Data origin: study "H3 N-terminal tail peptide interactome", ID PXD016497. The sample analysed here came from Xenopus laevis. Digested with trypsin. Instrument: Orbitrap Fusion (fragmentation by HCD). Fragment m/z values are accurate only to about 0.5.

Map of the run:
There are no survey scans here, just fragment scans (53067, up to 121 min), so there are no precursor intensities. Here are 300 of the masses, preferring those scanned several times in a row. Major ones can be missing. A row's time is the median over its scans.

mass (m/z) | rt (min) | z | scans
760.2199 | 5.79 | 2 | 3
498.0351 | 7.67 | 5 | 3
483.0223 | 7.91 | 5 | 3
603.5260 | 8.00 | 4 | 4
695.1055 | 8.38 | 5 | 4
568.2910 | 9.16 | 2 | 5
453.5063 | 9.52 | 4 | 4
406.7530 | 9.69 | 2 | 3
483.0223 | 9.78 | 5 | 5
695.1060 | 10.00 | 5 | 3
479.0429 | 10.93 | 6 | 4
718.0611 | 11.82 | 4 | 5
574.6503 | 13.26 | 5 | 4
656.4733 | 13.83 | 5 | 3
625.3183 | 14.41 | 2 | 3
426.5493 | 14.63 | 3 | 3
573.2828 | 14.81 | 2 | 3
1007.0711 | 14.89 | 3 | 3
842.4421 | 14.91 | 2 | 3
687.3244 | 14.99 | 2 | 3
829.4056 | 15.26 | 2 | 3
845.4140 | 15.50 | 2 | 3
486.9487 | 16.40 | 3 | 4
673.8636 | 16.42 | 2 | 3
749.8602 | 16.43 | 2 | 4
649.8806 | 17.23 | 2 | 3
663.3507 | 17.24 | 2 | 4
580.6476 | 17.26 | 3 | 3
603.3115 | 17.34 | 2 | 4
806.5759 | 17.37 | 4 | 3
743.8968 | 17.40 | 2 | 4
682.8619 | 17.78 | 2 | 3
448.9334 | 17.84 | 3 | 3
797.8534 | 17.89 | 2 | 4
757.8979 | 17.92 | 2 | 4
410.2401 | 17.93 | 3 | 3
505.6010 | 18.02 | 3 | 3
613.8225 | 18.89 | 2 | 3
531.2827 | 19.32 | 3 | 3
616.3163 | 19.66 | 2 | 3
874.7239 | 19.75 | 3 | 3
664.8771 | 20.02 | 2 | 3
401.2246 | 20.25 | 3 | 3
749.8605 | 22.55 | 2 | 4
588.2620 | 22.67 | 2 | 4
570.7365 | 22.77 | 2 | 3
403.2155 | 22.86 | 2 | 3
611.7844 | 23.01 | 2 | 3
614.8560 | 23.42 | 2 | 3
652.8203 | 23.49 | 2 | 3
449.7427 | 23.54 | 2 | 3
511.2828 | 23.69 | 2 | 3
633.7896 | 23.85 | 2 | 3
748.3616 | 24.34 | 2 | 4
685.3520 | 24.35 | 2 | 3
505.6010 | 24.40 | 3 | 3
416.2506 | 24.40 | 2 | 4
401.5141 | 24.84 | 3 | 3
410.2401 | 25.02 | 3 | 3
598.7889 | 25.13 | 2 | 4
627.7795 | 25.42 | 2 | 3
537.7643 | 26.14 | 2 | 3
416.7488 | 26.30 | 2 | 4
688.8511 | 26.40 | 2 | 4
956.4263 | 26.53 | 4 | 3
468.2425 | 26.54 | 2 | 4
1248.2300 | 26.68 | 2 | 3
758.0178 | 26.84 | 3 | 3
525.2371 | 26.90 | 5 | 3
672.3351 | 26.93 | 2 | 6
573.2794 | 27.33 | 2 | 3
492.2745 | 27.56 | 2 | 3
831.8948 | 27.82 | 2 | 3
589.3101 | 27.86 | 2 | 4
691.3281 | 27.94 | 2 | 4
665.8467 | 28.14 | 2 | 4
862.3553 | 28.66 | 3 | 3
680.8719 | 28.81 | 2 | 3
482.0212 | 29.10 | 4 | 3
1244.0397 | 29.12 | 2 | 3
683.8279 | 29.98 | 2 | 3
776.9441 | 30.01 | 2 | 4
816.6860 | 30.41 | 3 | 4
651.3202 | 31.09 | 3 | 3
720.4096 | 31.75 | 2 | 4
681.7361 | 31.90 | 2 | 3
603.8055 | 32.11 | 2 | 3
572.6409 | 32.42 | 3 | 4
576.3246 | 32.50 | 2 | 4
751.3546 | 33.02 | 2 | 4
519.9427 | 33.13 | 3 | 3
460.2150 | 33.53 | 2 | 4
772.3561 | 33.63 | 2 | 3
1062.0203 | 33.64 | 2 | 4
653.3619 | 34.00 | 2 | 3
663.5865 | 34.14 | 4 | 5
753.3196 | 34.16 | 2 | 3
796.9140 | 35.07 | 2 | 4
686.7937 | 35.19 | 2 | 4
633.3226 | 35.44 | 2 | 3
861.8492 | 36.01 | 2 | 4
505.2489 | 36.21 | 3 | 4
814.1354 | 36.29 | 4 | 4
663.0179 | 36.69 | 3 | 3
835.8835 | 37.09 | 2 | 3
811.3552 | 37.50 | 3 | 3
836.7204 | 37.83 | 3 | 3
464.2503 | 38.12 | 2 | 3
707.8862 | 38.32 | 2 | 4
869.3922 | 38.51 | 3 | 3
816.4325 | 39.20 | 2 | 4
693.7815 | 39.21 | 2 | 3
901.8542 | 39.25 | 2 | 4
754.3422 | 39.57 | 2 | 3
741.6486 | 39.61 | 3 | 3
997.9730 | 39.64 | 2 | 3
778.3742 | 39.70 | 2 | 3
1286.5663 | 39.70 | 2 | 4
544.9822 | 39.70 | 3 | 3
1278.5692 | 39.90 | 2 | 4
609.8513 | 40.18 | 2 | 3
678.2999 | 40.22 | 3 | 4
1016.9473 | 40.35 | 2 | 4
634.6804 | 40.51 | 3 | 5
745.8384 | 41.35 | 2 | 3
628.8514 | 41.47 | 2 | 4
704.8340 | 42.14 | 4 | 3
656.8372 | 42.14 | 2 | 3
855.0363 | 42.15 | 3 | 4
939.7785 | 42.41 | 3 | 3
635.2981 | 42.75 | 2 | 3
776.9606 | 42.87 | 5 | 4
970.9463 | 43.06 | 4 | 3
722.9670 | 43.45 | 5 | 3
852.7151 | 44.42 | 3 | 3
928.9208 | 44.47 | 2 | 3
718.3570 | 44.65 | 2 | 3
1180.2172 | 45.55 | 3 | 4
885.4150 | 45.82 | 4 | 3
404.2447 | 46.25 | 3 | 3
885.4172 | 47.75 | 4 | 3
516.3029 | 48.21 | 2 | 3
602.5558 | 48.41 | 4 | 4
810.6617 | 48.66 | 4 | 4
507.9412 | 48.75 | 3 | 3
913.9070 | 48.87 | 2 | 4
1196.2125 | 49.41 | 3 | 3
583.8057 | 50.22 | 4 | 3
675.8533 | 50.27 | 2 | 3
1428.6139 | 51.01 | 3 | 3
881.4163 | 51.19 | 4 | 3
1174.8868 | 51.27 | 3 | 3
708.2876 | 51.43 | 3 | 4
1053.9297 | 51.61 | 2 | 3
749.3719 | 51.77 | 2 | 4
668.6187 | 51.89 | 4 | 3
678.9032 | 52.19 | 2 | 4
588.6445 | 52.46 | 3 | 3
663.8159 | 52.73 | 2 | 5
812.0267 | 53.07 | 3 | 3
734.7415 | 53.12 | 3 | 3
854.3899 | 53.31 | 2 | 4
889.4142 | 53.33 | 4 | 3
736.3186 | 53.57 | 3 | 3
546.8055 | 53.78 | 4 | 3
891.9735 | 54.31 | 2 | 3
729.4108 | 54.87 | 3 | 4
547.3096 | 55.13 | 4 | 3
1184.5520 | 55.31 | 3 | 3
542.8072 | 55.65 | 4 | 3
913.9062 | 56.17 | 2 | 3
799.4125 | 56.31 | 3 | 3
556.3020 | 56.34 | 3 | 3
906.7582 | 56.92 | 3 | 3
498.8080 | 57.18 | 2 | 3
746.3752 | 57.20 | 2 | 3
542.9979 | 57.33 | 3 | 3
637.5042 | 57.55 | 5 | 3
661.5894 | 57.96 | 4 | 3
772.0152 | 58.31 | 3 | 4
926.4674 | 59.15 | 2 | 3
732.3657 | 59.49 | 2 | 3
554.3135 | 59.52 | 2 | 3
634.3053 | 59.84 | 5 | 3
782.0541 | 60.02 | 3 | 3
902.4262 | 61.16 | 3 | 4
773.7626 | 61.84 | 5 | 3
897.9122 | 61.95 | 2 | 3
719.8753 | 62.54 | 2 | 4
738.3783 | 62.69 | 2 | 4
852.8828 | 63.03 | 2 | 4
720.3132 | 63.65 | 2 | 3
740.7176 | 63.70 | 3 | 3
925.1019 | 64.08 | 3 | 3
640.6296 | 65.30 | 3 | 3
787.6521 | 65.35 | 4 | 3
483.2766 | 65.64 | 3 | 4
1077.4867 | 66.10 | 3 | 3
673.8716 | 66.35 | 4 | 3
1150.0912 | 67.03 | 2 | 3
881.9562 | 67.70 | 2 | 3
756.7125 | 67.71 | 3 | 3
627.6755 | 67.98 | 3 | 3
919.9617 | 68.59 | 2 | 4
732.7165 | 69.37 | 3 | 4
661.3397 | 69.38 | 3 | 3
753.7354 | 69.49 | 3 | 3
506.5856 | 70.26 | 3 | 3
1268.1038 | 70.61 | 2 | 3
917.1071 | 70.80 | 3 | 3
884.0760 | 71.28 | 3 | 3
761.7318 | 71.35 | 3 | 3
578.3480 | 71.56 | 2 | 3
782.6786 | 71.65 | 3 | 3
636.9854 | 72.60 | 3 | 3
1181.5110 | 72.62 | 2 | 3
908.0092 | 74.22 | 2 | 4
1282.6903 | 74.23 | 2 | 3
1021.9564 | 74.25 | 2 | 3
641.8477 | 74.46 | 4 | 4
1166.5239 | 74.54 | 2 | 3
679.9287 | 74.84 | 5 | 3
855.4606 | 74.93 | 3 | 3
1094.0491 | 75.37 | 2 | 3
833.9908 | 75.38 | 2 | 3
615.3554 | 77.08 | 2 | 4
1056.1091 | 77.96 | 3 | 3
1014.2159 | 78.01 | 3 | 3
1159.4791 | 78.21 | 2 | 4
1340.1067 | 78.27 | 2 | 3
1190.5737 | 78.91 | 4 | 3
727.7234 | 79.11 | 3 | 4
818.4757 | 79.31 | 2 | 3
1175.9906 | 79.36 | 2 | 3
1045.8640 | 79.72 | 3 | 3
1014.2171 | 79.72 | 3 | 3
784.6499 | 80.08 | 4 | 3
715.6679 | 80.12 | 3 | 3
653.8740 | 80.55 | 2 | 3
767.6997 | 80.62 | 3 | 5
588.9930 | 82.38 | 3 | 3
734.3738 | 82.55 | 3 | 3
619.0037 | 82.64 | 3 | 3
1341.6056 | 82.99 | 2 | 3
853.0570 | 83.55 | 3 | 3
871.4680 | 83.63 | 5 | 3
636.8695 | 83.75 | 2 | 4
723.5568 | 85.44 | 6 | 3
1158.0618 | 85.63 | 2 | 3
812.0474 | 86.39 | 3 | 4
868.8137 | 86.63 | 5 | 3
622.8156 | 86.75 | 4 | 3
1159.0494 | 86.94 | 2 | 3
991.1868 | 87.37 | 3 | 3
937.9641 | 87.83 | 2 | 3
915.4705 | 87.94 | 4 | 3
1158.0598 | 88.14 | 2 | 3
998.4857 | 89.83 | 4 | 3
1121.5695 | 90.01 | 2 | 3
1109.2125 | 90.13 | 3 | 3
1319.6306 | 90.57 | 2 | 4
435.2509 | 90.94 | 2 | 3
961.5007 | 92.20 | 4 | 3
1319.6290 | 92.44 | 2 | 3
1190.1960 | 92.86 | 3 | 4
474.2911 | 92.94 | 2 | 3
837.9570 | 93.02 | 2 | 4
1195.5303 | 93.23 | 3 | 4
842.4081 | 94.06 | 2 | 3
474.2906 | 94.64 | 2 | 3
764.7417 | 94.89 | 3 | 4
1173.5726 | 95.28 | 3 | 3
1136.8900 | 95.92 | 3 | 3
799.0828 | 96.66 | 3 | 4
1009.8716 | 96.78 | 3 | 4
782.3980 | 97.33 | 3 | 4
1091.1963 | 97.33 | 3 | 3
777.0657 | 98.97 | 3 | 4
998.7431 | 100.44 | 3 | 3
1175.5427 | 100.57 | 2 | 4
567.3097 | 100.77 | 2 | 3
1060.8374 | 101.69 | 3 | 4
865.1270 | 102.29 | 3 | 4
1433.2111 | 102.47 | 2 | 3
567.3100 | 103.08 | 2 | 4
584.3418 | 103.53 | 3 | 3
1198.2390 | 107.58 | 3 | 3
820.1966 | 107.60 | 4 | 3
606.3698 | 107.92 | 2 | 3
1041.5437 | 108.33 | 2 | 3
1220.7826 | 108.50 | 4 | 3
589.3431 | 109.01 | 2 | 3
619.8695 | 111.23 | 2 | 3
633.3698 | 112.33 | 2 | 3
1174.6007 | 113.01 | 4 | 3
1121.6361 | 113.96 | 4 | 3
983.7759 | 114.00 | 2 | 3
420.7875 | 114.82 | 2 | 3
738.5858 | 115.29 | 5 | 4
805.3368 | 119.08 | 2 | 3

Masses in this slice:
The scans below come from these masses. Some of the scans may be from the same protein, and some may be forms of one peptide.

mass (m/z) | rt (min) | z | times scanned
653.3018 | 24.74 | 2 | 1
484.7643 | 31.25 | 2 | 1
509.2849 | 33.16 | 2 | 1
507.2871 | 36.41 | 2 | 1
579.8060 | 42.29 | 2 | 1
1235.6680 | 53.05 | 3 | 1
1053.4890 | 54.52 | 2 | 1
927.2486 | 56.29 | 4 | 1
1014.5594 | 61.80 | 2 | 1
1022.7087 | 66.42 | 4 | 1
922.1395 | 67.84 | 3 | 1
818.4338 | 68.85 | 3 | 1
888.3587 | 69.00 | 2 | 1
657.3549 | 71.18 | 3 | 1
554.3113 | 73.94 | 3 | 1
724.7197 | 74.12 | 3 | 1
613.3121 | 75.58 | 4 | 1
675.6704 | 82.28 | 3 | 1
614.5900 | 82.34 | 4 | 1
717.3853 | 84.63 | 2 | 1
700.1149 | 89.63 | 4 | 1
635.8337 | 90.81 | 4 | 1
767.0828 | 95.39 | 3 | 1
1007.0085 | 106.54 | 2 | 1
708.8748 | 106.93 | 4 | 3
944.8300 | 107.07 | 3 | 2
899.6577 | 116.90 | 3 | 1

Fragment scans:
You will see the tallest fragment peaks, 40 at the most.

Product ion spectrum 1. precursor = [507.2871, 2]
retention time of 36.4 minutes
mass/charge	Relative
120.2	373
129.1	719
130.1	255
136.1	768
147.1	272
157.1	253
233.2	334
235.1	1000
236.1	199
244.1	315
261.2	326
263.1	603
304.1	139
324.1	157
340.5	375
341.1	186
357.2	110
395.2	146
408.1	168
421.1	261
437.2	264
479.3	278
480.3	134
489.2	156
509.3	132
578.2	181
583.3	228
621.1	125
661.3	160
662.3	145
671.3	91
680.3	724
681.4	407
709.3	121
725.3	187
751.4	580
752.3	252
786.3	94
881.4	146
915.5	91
Candidate: VYAPPELPK
Match confidence: 99%
Close rivals: n/a
Protein: G-patch domain-containing protein (gpatch1.L, A0A974D322)
Fragment assignments:
mz,ion
147.1,y1
244.1,y2
357.2,y3
583.3,y5
680.3,y6
751.4,y7
263.1,b2
129.1,y1-18
235.1,a2
136.1,immonium Y
681.4,y6 M+1

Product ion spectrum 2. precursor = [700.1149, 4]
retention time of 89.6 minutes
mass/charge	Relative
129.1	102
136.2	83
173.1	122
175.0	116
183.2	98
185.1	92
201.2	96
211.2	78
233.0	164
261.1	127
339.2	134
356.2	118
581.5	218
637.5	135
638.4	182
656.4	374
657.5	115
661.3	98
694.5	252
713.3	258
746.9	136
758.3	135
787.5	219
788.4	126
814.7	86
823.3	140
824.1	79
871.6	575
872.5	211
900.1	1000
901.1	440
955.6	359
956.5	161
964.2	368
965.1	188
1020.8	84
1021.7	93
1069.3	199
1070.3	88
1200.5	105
Candidate: EMLGETPLQGPASVLELLSEKDRER
Match confidence: 99%
Close rivals: n/a
Protein: G-patch domain-containing protein (gpatch1.L, A0A974D322)
Fragment assignments:
mz,ion
175.0,y1
694.5,y11^2
787.5,y13^2
823.3,y14^2
871.6,y15^2
581.5,y15^3
900.1,y16^2
964.2,y17^2
1020.8,y18^2
1069.3,y19^2
713.3,y19^3
746.9,y20^3
261.1,b2
661.3,b6
758.3,b7
656.4,b13^2
356.2,b3-18
233.0,a2

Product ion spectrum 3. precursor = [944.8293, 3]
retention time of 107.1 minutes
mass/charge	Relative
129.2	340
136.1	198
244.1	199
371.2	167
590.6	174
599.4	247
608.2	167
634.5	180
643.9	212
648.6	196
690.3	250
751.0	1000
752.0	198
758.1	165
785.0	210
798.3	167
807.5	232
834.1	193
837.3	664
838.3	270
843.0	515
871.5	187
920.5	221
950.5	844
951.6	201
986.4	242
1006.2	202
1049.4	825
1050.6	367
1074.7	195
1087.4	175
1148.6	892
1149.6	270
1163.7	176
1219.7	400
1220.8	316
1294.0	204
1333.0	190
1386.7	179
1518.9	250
Candidate: RVKENEDDQTVADLAVVLFETATLR
Match confidence: 90%
Close rivals: n/a
Protein: Endoplasmin (hsp90b1.S, Q6PAE3)
Fragment assignments:
mz,ion
690.3,y6
837.3,y7
950.5,y8
1049.4,y9
1148.6,y10
1219.7,y11
1518.9,y14
871.5,b7
986.4,b8
608.2,b10^2
751.0,b13^2
807.5,b14^2
843.0,b15^2
758.1,b20^3
371.2,y3-18
798.3,b14-18^2
834.1,b15-18^2
129.2,a1
599.4,b10-18^2 or a5
838.3,y7 M+1
951.6,y8 M+1
1050.6,y9 M+1
1149.6,y10 M+1
1220.8,y11 M+1

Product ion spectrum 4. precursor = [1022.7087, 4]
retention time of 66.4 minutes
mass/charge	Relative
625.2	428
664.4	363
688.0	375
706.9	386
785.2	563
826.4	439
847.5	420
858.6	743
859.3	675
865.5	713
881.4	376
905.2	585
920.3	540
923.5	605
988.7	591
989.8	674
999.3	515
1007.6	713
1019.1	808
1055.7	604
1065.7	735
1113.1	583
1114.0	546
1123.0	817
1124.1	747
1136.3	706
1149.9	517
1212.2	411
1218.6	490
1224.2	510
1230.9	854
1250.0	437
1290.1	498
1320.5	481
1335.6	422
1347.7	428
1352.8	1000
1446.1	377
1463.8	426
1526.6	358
Candidate: SNDGSYSLVLAGGYEDDVDN(deam)GNEFTYTGSGGRDLSGNKR
Match confidence: 30%
Close rivals: SNDGSYSLVLAGGYEDDVDNGNEFTYTGSGGRDLSGNKR at M+1 (prob. 10%); SNDGSYSLVLAGGYEDDVDNGNEFTYTGSGGRDLSGN(deam)KR (prob. 5%)
Protein: E3 ubiquitin-protein ligase UHRF1 (uhrf1, B6CHA3), if the peptide is right
Fragment assignments for the leading candidate:
mz,ion
1230.9,y23^2
859.3,y24^3
1352.8,y25^2
1526.6,y29^2
923.5,b9
1065.7,b21^2

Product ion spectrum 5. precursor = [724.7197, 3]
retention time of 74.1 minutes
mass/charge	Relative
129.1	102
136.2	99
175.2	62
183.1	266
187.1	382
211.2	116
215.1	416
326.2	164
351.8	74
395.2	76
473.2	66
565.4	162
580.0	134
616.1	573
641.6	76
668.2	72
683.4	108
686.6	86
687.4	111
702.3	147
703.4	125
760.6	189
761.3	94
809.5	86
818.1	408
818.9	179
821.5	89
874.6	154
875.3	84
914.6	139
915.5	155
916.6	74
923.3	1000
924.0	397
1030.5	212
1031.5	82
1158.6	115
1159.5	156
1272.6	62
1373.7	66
Candidate: DVIPIDFTIKDNVHGLGYR
Match confidence: 99%
Close rivals: n/a
Protein: G-patch domain-containing protein (gpatch1.L, A0A974D322)
Fragment assignments:
mz,ion
175.2,y1
395.2,y3
565.4,y5
702.3,y6
351.8,y6^2
915.5,y8
1030.5,y9
1158.6,y10
580.0,y10^2
760.6,y13^2
818.1,y14^2
874.6,y15^2
923.3,y16^2
616.1,y16^3
215.1,b2
187.1,a2
686.6,b12^2 or y18^3
136.2,immonium Y
916.6,y8 M+1
1031.5,y9 M+1

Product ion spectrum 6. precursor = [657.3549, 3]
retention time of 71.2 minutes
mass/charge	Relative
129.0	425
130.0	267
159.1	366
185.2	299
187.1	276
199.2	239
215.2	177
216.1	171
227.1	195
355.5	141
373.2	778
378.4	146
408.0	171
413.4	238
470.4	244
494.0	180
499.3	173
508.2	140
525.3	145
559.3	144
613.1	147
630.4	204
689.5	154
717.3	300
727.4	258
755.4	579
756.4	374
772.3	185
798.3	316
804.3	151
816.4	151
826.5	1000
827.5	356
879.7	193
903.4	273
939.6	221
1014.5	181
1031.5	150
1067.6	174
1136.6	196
Candidate: RLAEWVAIQSVSAWPEK
Match confidence: 99%
Close rivals: n/a
Protein: a variant or close relative of Cytosolic non-specific dipeptidase (cndp2.S, Q7T0R7)
Fragment assignments:
mz,ion
373.2,y3
187.1,y3^2
559.3,y4
630.4,y5
717.3,y6
816.4,y7
903.4,y8
1031.5,y9
755.4,b6
378.4,b6^2
826.5,b7
939.6,b8
1067.6,b9
1014.5,y9-17
525.3,b9-18^2
1136.6,b10-18
727.4,a6
129.0,a1 or y1-18
470.4,b8^2 or b4
159.1,immonium W
827.5,b7 M+1

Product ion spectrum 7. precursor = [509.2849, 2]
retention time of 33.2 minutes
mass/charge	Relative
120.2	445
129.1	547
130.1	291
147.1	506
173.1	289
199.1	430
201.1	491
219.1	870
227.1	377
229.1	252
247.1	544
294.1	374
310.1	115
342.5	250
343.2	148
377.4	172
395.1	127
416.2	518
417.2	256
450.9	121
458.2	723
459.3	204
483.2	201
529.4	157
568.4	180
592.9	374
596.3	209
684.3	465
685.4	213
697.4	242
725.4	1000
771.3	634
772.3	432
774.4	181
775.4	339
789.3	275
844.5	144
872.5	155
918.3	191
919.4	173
Candidate: VFSPEPLTK
Match confidence: 99%
Close rivals: n/a
Protein: Prenylcysteine oxidase 1 (pcyox1.L, A0A1L8H1E6)
Fragment assignments:
mz,ion
147.1,y1
458.2,y4
294.1,y5^2
684.3,y6
342.5,y6^2
771.3,y7
918.3,y8
247.1,b2
129.1,y1-18
377.4,y7-18^2
450.9,y8-18^2
229.1,b2-18
219.1,a2
120.2,immonium F
459.3,y4 M+1
685.4,y6 M+1

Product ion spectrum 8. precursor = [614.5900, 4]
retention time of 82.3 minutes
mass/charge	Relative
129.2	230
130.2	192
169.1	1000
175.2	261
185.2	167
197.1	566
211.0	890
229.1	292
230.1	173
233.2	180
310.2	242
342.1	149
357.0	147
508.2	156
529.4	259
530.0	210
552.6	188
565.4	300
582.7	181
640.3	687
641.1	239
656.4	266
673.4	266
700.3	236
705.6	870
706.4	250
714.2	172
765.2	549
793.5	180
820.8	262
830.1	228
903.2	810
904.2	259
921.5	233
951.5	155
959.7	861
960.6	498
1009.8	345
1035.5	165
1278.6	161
Candidate: (ac)-SVLPVLFEHIDKNQDLYVKR
Match confidence: 99%
Close rivals: n/a
Protein: a variant or close relative of Cytosolic non-specific dipeptidase (cndp2.S, Q7T0R7)
Fragment assignments:
mz,ion
175.2,y1
565.4,y4
793.5,y6
921.5,y7
1035.5,y8
582.7,y9^2
1278.6,y10
765.2,y12^2
903.2,y14^2
959.7,y15^2
673.4,y16^3
705.6,y17^3
229.1,b2
342.1,b3
640.3,y10^2 or y15^3

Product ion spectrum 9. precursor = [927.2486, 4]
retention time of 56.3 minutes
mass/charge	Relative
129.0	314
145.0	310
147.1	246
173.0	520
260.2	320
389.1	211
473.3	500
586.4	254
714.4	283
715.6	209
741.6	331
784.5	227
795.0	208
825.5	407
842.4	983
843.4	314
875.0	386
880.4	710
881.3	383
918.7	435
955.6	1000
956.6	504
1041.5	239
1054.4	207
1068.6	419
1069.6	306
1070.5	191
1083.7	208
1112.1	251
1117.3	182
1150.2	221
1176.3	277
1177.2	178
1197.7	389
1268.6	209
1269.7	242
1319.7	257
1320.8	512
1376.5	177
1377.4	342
Candidate: TAVSNKPAQGIGKKPATVGN(deam)GEDESAELIQQINVLK
Match confidence: 70%
Close rivals: TAVSNKPAQGIGKKPATVGNGEDESAELIQQINVLK at M+1 (prob. 10%)
Protein: Microtubule-associated protein RP/EB family member 1 (mapre1.S, Q8UW77), if the peptide is right
Fragment assignments for the leading candidate:
mz,ion
147.1,y1
260.2,y2
473.3,y4
586.4,y5
714.4,y6
842.4,y7
955.6,y8
1068.6,y9
1197.7,y10
1268.6,y11
173.0,b2
875.0,b18^2
1054.4,b22^2
741.6,b23^3
1176.3,b24^2
784.5,b24^3
1319.7,b27^2
129.0,y1-18
145.0,a2
825.5,b17^2 or y7-17
1376.5,b28^2 or y26^2
843.4,y7 M+1
956.6,y8 M+1
1069.6,y9 M+1

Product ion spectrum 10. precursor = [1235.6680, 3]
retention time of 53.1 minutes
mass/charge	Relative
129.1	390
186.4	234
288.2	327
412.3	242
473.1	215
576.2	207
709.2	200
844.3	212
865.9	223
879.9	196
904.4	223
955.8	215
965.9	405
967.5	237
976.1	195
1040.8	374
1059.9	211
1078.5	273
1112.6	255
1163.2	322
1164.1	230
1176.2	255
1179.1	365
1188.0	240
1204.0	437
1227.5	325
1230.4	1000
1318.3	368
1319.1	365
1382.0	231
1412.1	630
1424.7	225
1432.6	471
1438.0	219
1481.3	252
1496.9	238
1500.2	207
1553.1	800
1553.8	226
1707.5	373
Candidate: TAVSNKPAQGIGKKPATVGNGEDESAELIQQINVLK
Match confidence: 60%
Close rivals: n/a
Protein: Microtubule-associated protein RP/EB family member 1 (mapre1.S, Q8UW77), if the peptide is right
Fragment assignments:
mz,ion
955.8,y8
1163.2,y22^2
1227.5,y23^2
1553.1,y30^2
879.9,b27^3
1432.6,b29^2
1040.8,b31^3
129.1,y1-18
865.9,b18-18^2
473.1,b5 or y4
1078.5,y31^3 or b32^3

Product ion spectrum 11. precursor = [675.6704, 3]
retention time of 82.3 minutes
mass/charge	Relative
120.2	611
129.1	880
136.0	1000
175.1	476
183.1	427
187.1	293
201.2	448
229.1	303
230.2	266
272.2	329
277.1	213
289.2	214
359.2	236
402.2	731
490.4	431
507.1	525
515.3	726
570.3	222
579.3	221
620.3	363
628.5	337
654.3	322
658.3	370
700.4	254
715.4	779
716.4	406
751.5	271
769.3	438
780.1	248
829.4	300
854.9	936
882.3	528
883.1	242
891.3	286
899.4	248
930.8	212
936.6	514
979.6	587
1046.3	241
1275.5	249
Candidate: KYSQFMNFPIYVWSSK
Match confidence: 90%
Close rivals: n/a
Protein: Endoplasmin (hsp90b1.S, Q6PAE3)
Fragment assignments:
mz,ion
769.3,y6
882.3,y7
979.6,y8
490.4,y8^2
654.3,b5
899.4,b7
1046.3,b8
628.5,b10^2
129.1,y1-18
930.8,b15-18^2
507.1,y4 or b4
120.2,immonium F
136.0,immonium Y

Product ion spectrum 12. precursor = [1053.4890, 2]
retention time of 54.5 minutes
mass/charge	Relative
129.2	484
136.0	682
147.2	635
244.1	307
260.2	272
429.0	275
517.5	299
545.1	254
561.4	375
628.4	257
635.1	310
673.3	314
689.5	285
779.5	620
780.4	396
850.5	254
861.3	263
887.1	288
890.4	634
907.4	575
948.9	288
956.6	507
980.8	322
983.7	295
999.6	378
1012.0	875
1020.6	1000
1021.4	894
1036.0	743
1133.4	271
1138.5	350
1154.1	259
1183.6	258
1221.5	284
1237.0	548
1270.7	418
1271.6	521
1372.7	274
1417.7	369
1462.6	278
Candidate: FGGQGNQFSYIQSGCQSGIK
Match confidence: 99%
Close rivals: n/a
Protein: Filaggrin-2 (FLG2, Q5D862, Homo sapiens), a common contaminant
Fragment assignments:
mz,ion
147.2,y1
260.2,y2
779.5,y8
907.4,y9
1020.6,y10
1183.6,y11
1270.7,y12
1417.7,y13
561.4,b6
689.5,b7
129.2,y1-18
244.1,b3-18
136.0,immonium Y
780.4,y8 M+1

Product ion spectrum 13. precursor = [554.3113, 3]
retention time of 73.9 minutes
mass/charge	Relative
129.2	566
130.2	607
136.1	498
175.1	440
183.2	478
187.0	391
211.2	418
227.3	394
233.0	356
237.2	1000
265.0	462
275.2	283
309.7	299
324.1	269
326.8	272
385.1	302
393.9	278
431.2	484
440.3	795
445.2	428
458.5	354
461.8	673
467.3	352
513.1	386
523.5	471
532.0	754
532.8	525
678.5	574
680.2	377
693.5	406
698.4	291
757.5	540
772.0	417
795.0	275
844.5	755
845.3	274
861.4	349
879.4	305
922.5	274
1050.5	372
Candidate: STLPLVQEFLEEKK
Match confidence: 80%
Close rivals: n/a
Protein: Nucleotidyl transferase domain-containing protein (XELAEV_18045014mg, A0A974H3X1), if the peptide is right
Fragment assignments:
mz,ion
275.2,y2
324.1,y5^2
922.5,y7
461.8,y7^2
1050.5,y8
680.2,y11^2
129.2,y1-18

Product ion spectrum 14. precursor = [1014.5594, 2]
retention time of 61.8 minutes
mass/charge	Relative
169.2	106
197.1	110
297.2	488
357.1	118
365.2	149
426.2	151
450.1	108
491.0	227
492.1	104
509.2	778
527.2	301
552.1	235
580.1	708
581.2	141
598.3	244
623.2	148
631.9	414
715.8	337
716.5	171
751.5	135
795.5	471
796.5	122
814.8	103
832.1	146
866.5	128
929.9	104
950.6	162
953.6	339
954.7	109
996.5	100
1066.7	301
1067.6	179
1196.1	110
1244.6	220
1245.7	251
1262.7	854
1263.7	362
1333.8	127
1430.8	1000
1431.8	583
Candidate: (pyro)-QGQETAPAPVLSAPVLNKPK
Match confidence: 99%
Close rivals: n/a
Protein: Microtubule-associated protein RP/EB family member 1 (mapre1.S, Q8UW77)
Fragment assignments:
mz,ion
795.5,y7
866.5,y8
953.6,y9
1066.7,y10
1262.7,y12
631.9,y12^2
1333.8,y13
1430.8,y14
715.8,y14^2
751.5,y15^2
169.2,b2
297.2,b3
426.2,b4
527.2,b5
598.3,b6
1245.7,y12-17
509.2,b5-18
580.1,b6-18
796.5,y7 M+1
954.7,y9 M+1
1067.6,y10 M+1
1263.7,y12 M+1
1431.8,y14 M+1

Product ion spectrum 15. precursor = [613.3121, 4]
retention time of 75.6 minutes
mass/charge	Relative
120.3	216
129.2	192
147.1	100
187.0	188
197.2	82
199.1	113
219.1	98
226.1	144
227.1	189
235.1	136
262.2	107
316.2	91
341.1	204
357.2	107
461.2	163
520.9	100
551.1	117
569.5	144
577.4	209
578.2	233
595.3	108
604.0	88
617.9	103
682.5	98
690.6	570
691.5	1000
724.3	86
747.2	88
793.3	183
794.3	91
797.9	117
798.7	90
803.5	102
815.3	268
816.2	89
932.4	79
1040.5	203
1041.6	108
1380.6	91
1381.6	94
Candidate: FSVFNFLTIPENPKPHESSMK at M+1
Match confidence: 99%
Close rivals: n/a
Protein: G-patch domain-containing protein (gpatch1.L, A0A974D322)
Fragment assignments:
mz,ion
147.1,y1
815.3,y7
1040.5,y9
520.9,y9^2
1380.6,y12
690.6,y12^2
461.2,y12^3
747.2,y13^2
797.9,y14^2
235.1,b2
595.3,b5
129.2,y1-18
316.2,b3-18
724.3,b6-18
578.2,b5-17 or y10^2
816.2,y7 M+1
1041.6,y9 M+1

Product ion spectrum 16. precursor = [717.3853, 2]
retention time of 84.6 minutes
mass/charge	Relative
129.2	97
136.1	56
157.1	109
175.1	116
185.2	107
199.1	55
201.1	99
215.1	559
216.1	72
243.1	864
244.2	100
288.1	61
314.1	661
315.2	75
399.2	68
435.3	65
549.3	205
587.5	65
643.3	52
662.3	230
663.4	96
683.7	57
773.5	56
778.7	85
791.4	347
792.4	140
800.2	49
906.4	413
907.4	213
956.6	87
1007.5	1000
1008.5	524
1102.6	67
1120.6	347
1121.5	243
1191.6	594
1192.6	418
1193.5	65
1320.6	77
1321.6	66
Candidate: LEALTDEINFLR
Match confidence: 99%
Close rivals: n/a
Protein: Keratin, type II cytoskeletal 8 (P08776) (or a close relative)
Fragment assignments:
mz,ion
175.1,y1
288.1,y2
435.3,y3
549.3,y4
662.3,y5
791.4,y6
906.4,y7
1007.5,y8
1120.6,y9
1191.6,y10
1320.6,y11
243.1,b2
314.1,b3
643.3,b6
157.1,y1-18
773.5,y6-18
1102.6,y9-18
587.5,y10-18^2
215.1,a2
399.2,a4
663.4,y5 M+1
792.4,y6 M+1
907.4,y7 M+1
1008.5,y8 M+1
1121.5,y9 M+1
1192.6,y10 M+1
1321.6,y11 M+1

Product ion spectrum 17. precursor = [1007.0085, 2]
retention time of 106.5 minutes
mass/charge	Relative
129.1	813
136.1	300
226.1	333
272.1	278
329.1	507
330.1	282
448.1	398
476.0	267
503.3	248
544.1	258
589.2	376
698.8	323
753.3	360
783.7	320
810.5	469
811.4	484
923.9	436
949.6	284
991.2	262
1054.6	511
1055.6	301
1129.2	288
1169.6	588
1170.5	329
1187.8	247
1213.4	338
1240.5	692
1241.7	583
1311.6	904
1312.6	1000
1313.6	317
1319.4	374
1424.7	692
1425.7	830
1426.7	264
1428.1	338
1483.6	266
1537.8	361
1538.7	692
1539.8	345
Candidate: FDGGVIIAADMLGSYGSLAR
Match confidence: 99%
Close rivals: n/a
Protein: Proteasome subunit beta type-4 (psmb4, P28024)
Fragment assignments:
mz,ion
503.3,y5
753.3,y7
810.5,y8
1054.6,y10
1169.6,y11
1240.5,y12
1311.6,y13
1424.7,y14
1537.8,y15
589.2,b6
136.1,immonium Y
1055.6,y10 M+1
1170.5,y11 M+1
1241.7,y12 M+1

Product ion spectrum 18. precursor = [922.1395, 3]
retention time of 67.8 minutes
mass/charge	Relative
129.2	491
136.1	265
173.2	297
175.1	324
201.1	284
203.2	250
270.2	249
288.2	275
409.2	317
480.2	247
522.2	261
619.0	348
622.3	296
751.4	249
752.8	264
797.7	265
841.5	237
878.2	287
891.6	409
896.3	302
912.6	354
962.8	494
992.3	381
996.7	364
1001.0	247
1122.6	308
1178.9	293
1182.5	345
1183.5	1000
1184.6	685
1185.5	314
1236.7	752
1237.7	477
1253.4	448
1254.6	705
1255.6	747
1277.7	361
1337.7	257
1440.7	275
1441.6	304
Candidate: LPPTLPSSASGGNTFTPFTVSDESVKK
Match confidence: 90%
Close rivals: n/a
Protein: G-patch domain-containing protein (gpatch1.L, A0A974D322)
Fragment assignments:
mz,ion
891.6,y8
992.3,y9
1236.7,y11
619.0,y11^2
1337.7,y12
1178.9,y23^2
1277.7,y25^2
409.2,b4
522.2,b5
129.2,y1-18
841.5,y15-18^2
878.2,b18-18^2
1237.7,y11 M+1

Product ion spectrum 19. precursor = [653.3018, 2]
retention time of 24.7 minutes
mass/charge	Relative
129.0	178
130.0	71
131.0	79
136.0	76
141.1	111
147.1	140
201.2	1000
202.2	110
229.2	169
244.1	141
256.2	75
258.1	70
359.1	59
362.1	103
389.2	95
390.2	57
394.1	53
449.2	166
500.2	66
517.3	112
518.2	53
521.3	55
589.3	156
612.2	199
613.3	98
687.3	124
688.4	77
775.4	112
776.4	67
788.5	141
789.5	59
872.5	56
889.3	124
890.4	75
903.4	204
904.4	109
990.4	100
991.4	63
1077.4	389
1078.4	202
Candidate: DISTNYYSSQK
Match confidence: 99%
Close rivals: n/a
Protein: Endoplasmin (hsp90b1.S, Q6PAE3)
Fragment assignments:
mz,ion
147.1,y1
362.1,y3
449.2,y4
612.2,y5
775.4,y6
889.3,y7
990.4,y8
1077.4,y9
229.2,b2
129.0,y1-18
258.1,y2-17
201.2,a2
389.2,a4
136.0,immonium Y
613.3,y5 M+1
776.4,y6 M+1
890.4,y7 M+1
991.4,y8 M+1
1078.4,y9 M+1

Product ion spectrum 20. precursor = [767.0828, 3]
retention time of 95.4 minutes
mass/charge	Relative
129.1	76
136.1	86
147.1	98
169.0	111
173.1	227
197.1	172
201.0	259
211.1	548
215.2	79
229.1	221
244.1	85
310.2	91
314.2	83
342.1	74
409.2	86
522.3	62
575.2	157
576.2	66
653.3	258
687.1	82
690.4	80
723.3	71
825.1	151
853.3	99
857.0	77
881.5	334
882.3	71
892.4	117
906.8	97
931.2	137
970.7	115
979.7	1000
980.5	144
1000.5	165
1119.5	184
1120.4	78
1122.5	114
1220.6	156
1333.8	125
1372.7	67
Against scan 8, the neutral mass is about 156.10 Da lighter. Shared peaks include scan 8's b2 and b3. Moved by the same mass, divided by the ion's charge: that scan's y4 to 409.2 (y3 here), y10 to 1122.5 (y9 here), y12^2 to 687.1 (y11^2 here), y14^2 to 825.1 (y13^2 here), y15^2 to 881.5 (y14^2 here).
Candidate: (ac)-SVLPVLFEHIDKNQDLYVK
Match confidence: 99%
Close rivals: n/a
Protein: a variant or close relative of Cytosolic non-specific dipeptidase (cndp2.S, Q7T0R7)
Fragment assignments:
mz,ion
147.1,y1
409.2,y3
522.3,y4
1122.5,y9
1372.7,y11
687.1,y11^2
825.1,y13^2
881.5,y14^2
931.2,y15^2
979.7,y16^2
653.3,y16^3
229.1,b2
342.1,b3
129.1,y1-18
970.7,y16-18^2
211.1,b2-18
201.0,a2
314.2,a3
136.1,immonium Y

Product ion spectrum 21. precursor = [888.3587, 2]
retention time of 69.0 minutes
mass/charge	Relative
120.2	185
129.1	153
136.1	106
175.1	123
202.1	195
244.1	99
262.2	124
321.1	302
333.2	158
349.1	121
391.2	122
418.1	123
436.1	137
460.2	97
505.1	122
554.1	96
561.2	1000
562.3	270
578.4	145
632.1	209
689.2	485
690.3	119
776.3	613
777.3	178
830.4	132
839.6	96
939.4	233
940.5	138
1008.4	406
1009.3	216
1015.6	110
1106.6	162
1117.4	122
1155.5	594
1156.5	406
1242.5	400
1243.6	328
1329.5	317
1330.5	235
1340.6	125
Candidate: SGGFSSFS(ph)YSGAPMASR
Match confidence: 98%
Close rivals: n/a
Protein: Keratin, type II cytoskeletal 8 (P08776) (or a close relative)
Fragment assignments:
mz,ion
175.1,y1
262.2,y2
333.2,y3
561.2,y5
632.1,y6
689.2,y7
776.3,y8
939.4,y9
1106.6,y10
1340.6,y12
202.1,b3
349.1,b4
436.1,b5
244.1,y2-18
1008.4,y10-98
1155.5,y11-98
578.4,y11-98^2
1242.5,y12-98
1329.5,y13-98
418.1,b5-18
505.1,b6-18
1117.4,b12-98
321.1,a4
839.6,precursor-98^2
120.2,immonium F
136.1,immonium Y
562.3,y5 M+1
690.3,y7 M+1
777.3,y8 M+1
940.5,y9 M+1
1009.3,y10-98 M+1
1156.5,y11-98 M+1
1243.6,y12-98 M+1
1330.5,y13-98 M+1

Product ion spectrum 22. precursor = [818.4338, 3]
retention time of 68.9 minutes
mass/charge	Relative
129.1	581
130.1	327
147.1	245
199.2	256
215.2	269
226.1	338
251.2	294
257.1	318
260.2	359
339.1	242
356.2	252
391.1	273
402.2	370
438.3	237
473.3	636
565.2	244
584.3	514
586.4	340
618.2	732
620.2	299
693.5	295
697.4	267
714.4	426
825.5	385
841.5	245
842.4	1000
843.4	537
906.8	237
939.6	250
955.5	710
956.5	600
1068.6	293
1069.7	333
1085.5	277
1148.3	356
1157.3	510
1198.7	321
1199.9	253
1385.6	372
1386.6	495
Candidate: KPATVGNGEDESAELIQQINVLK
Match confidence: 90%
Close rivals: n/a
Protein: Microtubule-associated protein RP/EB family member 1 (mapre1.S, Q8UW77)
Fragment assignments:
mz,ion
147.1,y1
260.2,y2
473.3,y4
586.4,y5
714.4,y6
842.4,y7
955.5,y8
1068.6,y9
226.1,b2
1385.6,b14
693.5,b14^2
129.1,y1-18
825.5,y7-17
584.3,b12-18^2
620.2,b13-18^2 or b13-17^2
697.4,y6-17 or a8
843.4,y7 M+1

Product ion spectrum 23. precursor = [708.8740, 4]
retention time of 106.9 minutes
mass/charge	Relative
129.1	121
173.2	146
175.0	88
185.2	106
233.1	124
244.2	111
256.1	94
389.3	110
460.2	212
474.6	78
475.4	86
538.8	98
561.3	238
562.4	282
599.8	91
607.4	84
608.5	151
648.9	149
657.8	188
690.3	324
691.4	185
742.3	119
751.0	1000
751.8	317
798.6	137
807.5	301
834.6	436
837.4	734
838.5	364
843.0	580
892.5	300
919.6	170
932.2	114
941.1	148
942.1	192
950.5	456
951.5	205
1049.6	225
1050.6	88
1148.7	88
The same neutral mass as scan 3, in a different charge state and at about the same time. The peaks in common include that scan's b13^2, b14^2, b15^2, y6, y7, y8, y9 and y10.
Candidate: RVKENEDDQTVADLAVVLFETATLR
Match confidence: 99%
Close rivals: n/a
Protein: Endoplasmin (hsp90b1.S, Q6PAE3)
Fragment assignments:
mz,ion
175.0,y1
389.3,y3
460.2,y4
561.3,y5
690.3,y6
837.4,y7
950.5,y8
1049.6,y9
1148.7,y10
256.1,b2
608.5,b10^2
751.0,b13^2
807.5,b14^2
538.8,b14^3
843.0,b15^2
562.4,b15^3
892.5,b16^2
942.1,b17^2
129.1,a1 or b2^2
657.8,b11^2 or y12-18^2
742.3,b13-17^2 or b13-18^2
691.4,y6 M+1
838.5,y7 M+1
951.5,y8 M+1
1050.6,y9 M+1

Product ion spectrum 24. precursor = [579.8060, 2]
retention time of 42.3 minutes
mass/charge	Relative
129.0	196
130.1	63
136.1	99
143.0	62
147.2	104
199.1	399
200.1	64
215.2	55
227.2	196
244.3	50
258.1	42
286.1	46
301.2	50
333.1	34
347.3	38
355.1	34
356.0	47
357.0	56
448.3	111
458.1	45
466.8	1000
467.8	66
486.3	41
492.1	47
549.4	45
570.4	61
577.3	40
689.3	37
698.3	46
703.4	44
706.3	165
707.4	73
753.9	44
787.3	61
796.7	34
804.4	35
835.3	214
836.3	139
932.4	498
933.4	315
Candidate: ILPEEEFGPK
Match confidence: 99%
Close rivals: n/a
Protein: G-patch domain-containing protein (gpatch1.L, A0A974D322)
Fragment assignments:
mz,ion
147.2,y1
244.3,y2
301.2,y3
448.3,y4
577.3,y5
706.3,y6
835.3,y7
932.4,y8
466.8,y8^2
227.2,b2
129.0,y1-18
689.3,y6-17
199.1,a2
707.4,y6 M+1
836.3,y7 M+1
933.4,y8 M+1

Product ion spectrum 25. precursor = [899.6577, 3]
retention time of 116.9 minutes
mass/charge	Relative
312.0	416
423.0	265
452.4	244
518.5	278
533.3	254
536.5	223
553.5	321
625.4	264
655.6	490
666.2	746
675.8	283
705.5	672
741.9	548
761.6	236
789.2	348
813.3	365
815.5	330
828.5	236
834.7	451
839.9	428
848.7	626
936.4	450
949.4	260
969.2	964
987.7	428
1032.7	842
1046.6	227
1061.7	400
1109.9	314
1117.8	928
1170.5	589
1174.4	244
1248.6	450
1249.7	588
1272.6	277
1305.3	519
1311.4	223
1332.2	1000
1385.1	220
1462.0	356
Candidate: no reliable match

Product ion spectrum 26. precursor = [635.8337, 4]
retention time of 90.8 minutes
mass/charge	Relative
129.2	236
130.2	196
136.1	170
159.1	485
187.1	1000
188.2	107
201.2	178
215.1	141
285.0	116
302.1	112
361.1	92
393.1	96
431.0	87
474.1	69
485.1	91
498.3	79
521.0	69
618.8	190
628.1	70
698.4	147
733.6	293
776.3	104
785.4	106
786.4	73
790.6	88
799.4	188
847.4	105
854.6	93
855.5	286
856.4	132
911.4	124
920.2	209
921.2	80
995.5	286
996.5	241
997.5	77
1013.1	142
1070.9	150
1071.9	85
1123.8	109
Candidate: TIWDWELMNDIKPIWQRPAK
Match confidence: 99%
Close rivals: n/a
Protein: Endoplasmin (hsp90b1.S, Q6PAE3)
Fragment assignments:
mz,ion
785.4,y6
393.1,y6^2
995.5,y8
1123.8,y9
618.8,y10^2
733.6,y12^2
855.5,y14^2
920.2,y15^2
1013.1,y16^2
1070.9,y17^2
776.3,y18^3
215.1,b2
187.1,a2
201.2,y2-17 or b3^2
159.1,immonium W

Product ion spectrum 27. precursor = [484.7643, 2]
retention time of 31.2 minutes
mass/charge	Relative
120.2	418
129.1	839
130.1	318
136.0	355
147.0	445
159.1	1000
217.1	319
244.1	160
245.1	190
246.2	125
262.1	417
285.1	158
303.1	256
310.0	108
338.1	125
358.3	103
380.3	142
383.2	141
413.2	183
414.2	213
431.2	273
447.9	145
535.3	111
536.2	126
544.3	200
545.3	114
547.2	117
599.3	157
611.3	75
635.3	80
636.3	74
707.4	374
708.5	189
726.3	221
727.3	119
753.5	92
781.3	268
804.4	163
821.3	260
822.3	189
Candidate: FNYIQGVK
Match confidence: 99%
Close rivals: n/a
Protein: Cytosolic non-specific dipeptidase (cndp2.S, Q7T0R7)
Fragment assignments:
mz,ion
147.0,y1
303.1,y3
431.2,y4
544.3,y5
707.4,y6
821.3,y7
262.1,b2
129.1,y1-18
285.1,y3-18
413.2,y4-18
414.2,y4-17
244.1,b2-18
245.1,b2-17
804.4,b7-18 or y7-17
136.0,immonium Y
708.5,y6 M+1

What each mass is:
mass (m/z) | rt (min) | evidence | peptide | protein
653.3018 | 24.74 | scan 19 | DISTNYYSSQK | hsp90b1.S
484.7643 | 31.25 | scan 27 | FNYIQGVK | cndp2.S
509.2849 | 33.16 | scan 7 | VFSPEPLTK | pcyox1.L
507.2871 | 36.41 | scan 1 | VYAPPELPK | gpatch1.L
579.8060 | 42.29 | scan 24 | ILPEEEFGPK | gpatch1.L
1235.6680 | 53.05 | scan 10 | TAVSNKPAQGIGKKPATVGNGEDESAELIQQINVLK (uncertain) | mapre1.S, if the peptide is right
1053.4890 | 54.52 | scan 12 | FGGQGNQFSYIQSGCQSGIK | FLG2 of Homo sapiens, a contaminant
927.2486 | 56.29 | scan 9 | TAVSNKPAQGIGKKPATVGN(deam)GEDESAELIQQINVLK (uncertain) | mapre1.S, if the peptide is right
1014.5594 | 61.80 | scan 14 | (pyro)-QGQETAPAPVLSAPVLNKPK | mapre1.S
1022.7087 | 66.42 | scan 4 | SNDGSYSLVLAGGYEDDVDN(deam)GNEFTYTGSGGRDLSGNKR (only a guess) | uhrf1, if the peptide is right
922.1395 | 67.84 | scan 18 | LPPTLPSSASGGNTFTPFTVSDESVKK | gpatch1.L
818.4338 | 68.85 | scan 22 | KPATVGNGEDESAELIQQINVLK | mapre1.S
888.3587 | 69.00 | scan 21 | SGGFSSFS(ph)YSGAPMASR | Keratin, type II cytoskeletal 8 (P08776) (or a close relative)
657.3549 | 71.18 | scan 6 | RLAEWVAIQSVSAWPEK | a variant or close relative of cndp2.S
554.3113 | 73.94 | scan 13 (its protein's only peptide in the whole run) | STLPLVQEFLEEKK (uncertain) | Nucleotidyl transferase domain-containing protein (A0A974H3X1), if the peptide is right (rests on one peptide)
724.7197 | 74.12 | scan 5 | DVIPIDFTIKDNVHGLGYR | gpatch1.L
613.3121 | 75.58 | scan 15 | FSVFNFLTIPENPKPHESSMK at M+1 | gpatch1.L
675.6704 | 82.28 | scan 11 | KYSQFMNFPIYVWSSK | hsp90b1.S
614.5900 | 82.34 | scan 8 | (ac)-SVLPVLFEHIDKNQDLYVKR | a variant or close relative of cndp2.S
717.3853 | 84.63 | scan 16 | LEALTDEINFLR | Keratin, type II cytoskeletal 8 (P08776) (or a close relative)
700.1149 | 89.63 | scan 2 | EMLGETPLQGPASVLELLSEKDRER | gpatch1.L
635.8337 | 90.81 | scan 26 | TIWDWELMNDIKPIWQRPAK | hsp90b1.S
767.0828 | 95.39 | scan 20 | (ac)-SVLPVLFEHIDKNQDLYVK | a variant or close relative of cndp2.S
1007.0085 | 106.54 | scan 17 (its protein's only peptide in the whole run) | FDGGVIIAADMLGSYGSLAR | psmb4 (rests on one peptide)
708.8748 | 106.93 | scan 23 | RVKENEDDQTVADLAVVLFETATLR | hsp90b1.S
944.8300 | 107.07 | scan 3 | RVKENEDDQTVADLAVVLFETATLR | hsp90b1.S
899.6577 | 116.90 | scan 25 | no label | -

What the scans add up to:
- Scans 1, 2, 5, 15, 18 and 24: 6 peptides of G-patch domain-containing protein (gpatch1.L, A0A974D322). These scans cover residues 221-239, 362-370, 424-448, 639-659 and 801-837 of its 917 residues.
- Scans 3, 11, 19, 23 and 26: 4 peptides of Endoplasmin (hsp90b1.S, Q6PAE3). These scans cover residues 270-285, 328-347, 671-681 and 699-723 of its 805 residues.
- Scans 6, 8, 20 and 27: 4 peptides of Cytosolic non-specific dipeptidase (cndp2.S, Q7T0R7) or of its close relatives.
- Scans 14 and 22: 2 peptides of Microtubule-associated protein RP/EB family member 1 (mapre1.S, Q8UW77). These scans cover residues 131-150 and 209-231 of its 295 residues. Scans 9 and 10 may belong here too.
- Scans 16 and 21: 2 peptides of Keratin, type II cytoskeletal 8 (P08776). These scans cover residues 19-35 and 222-233 of its 502 residues.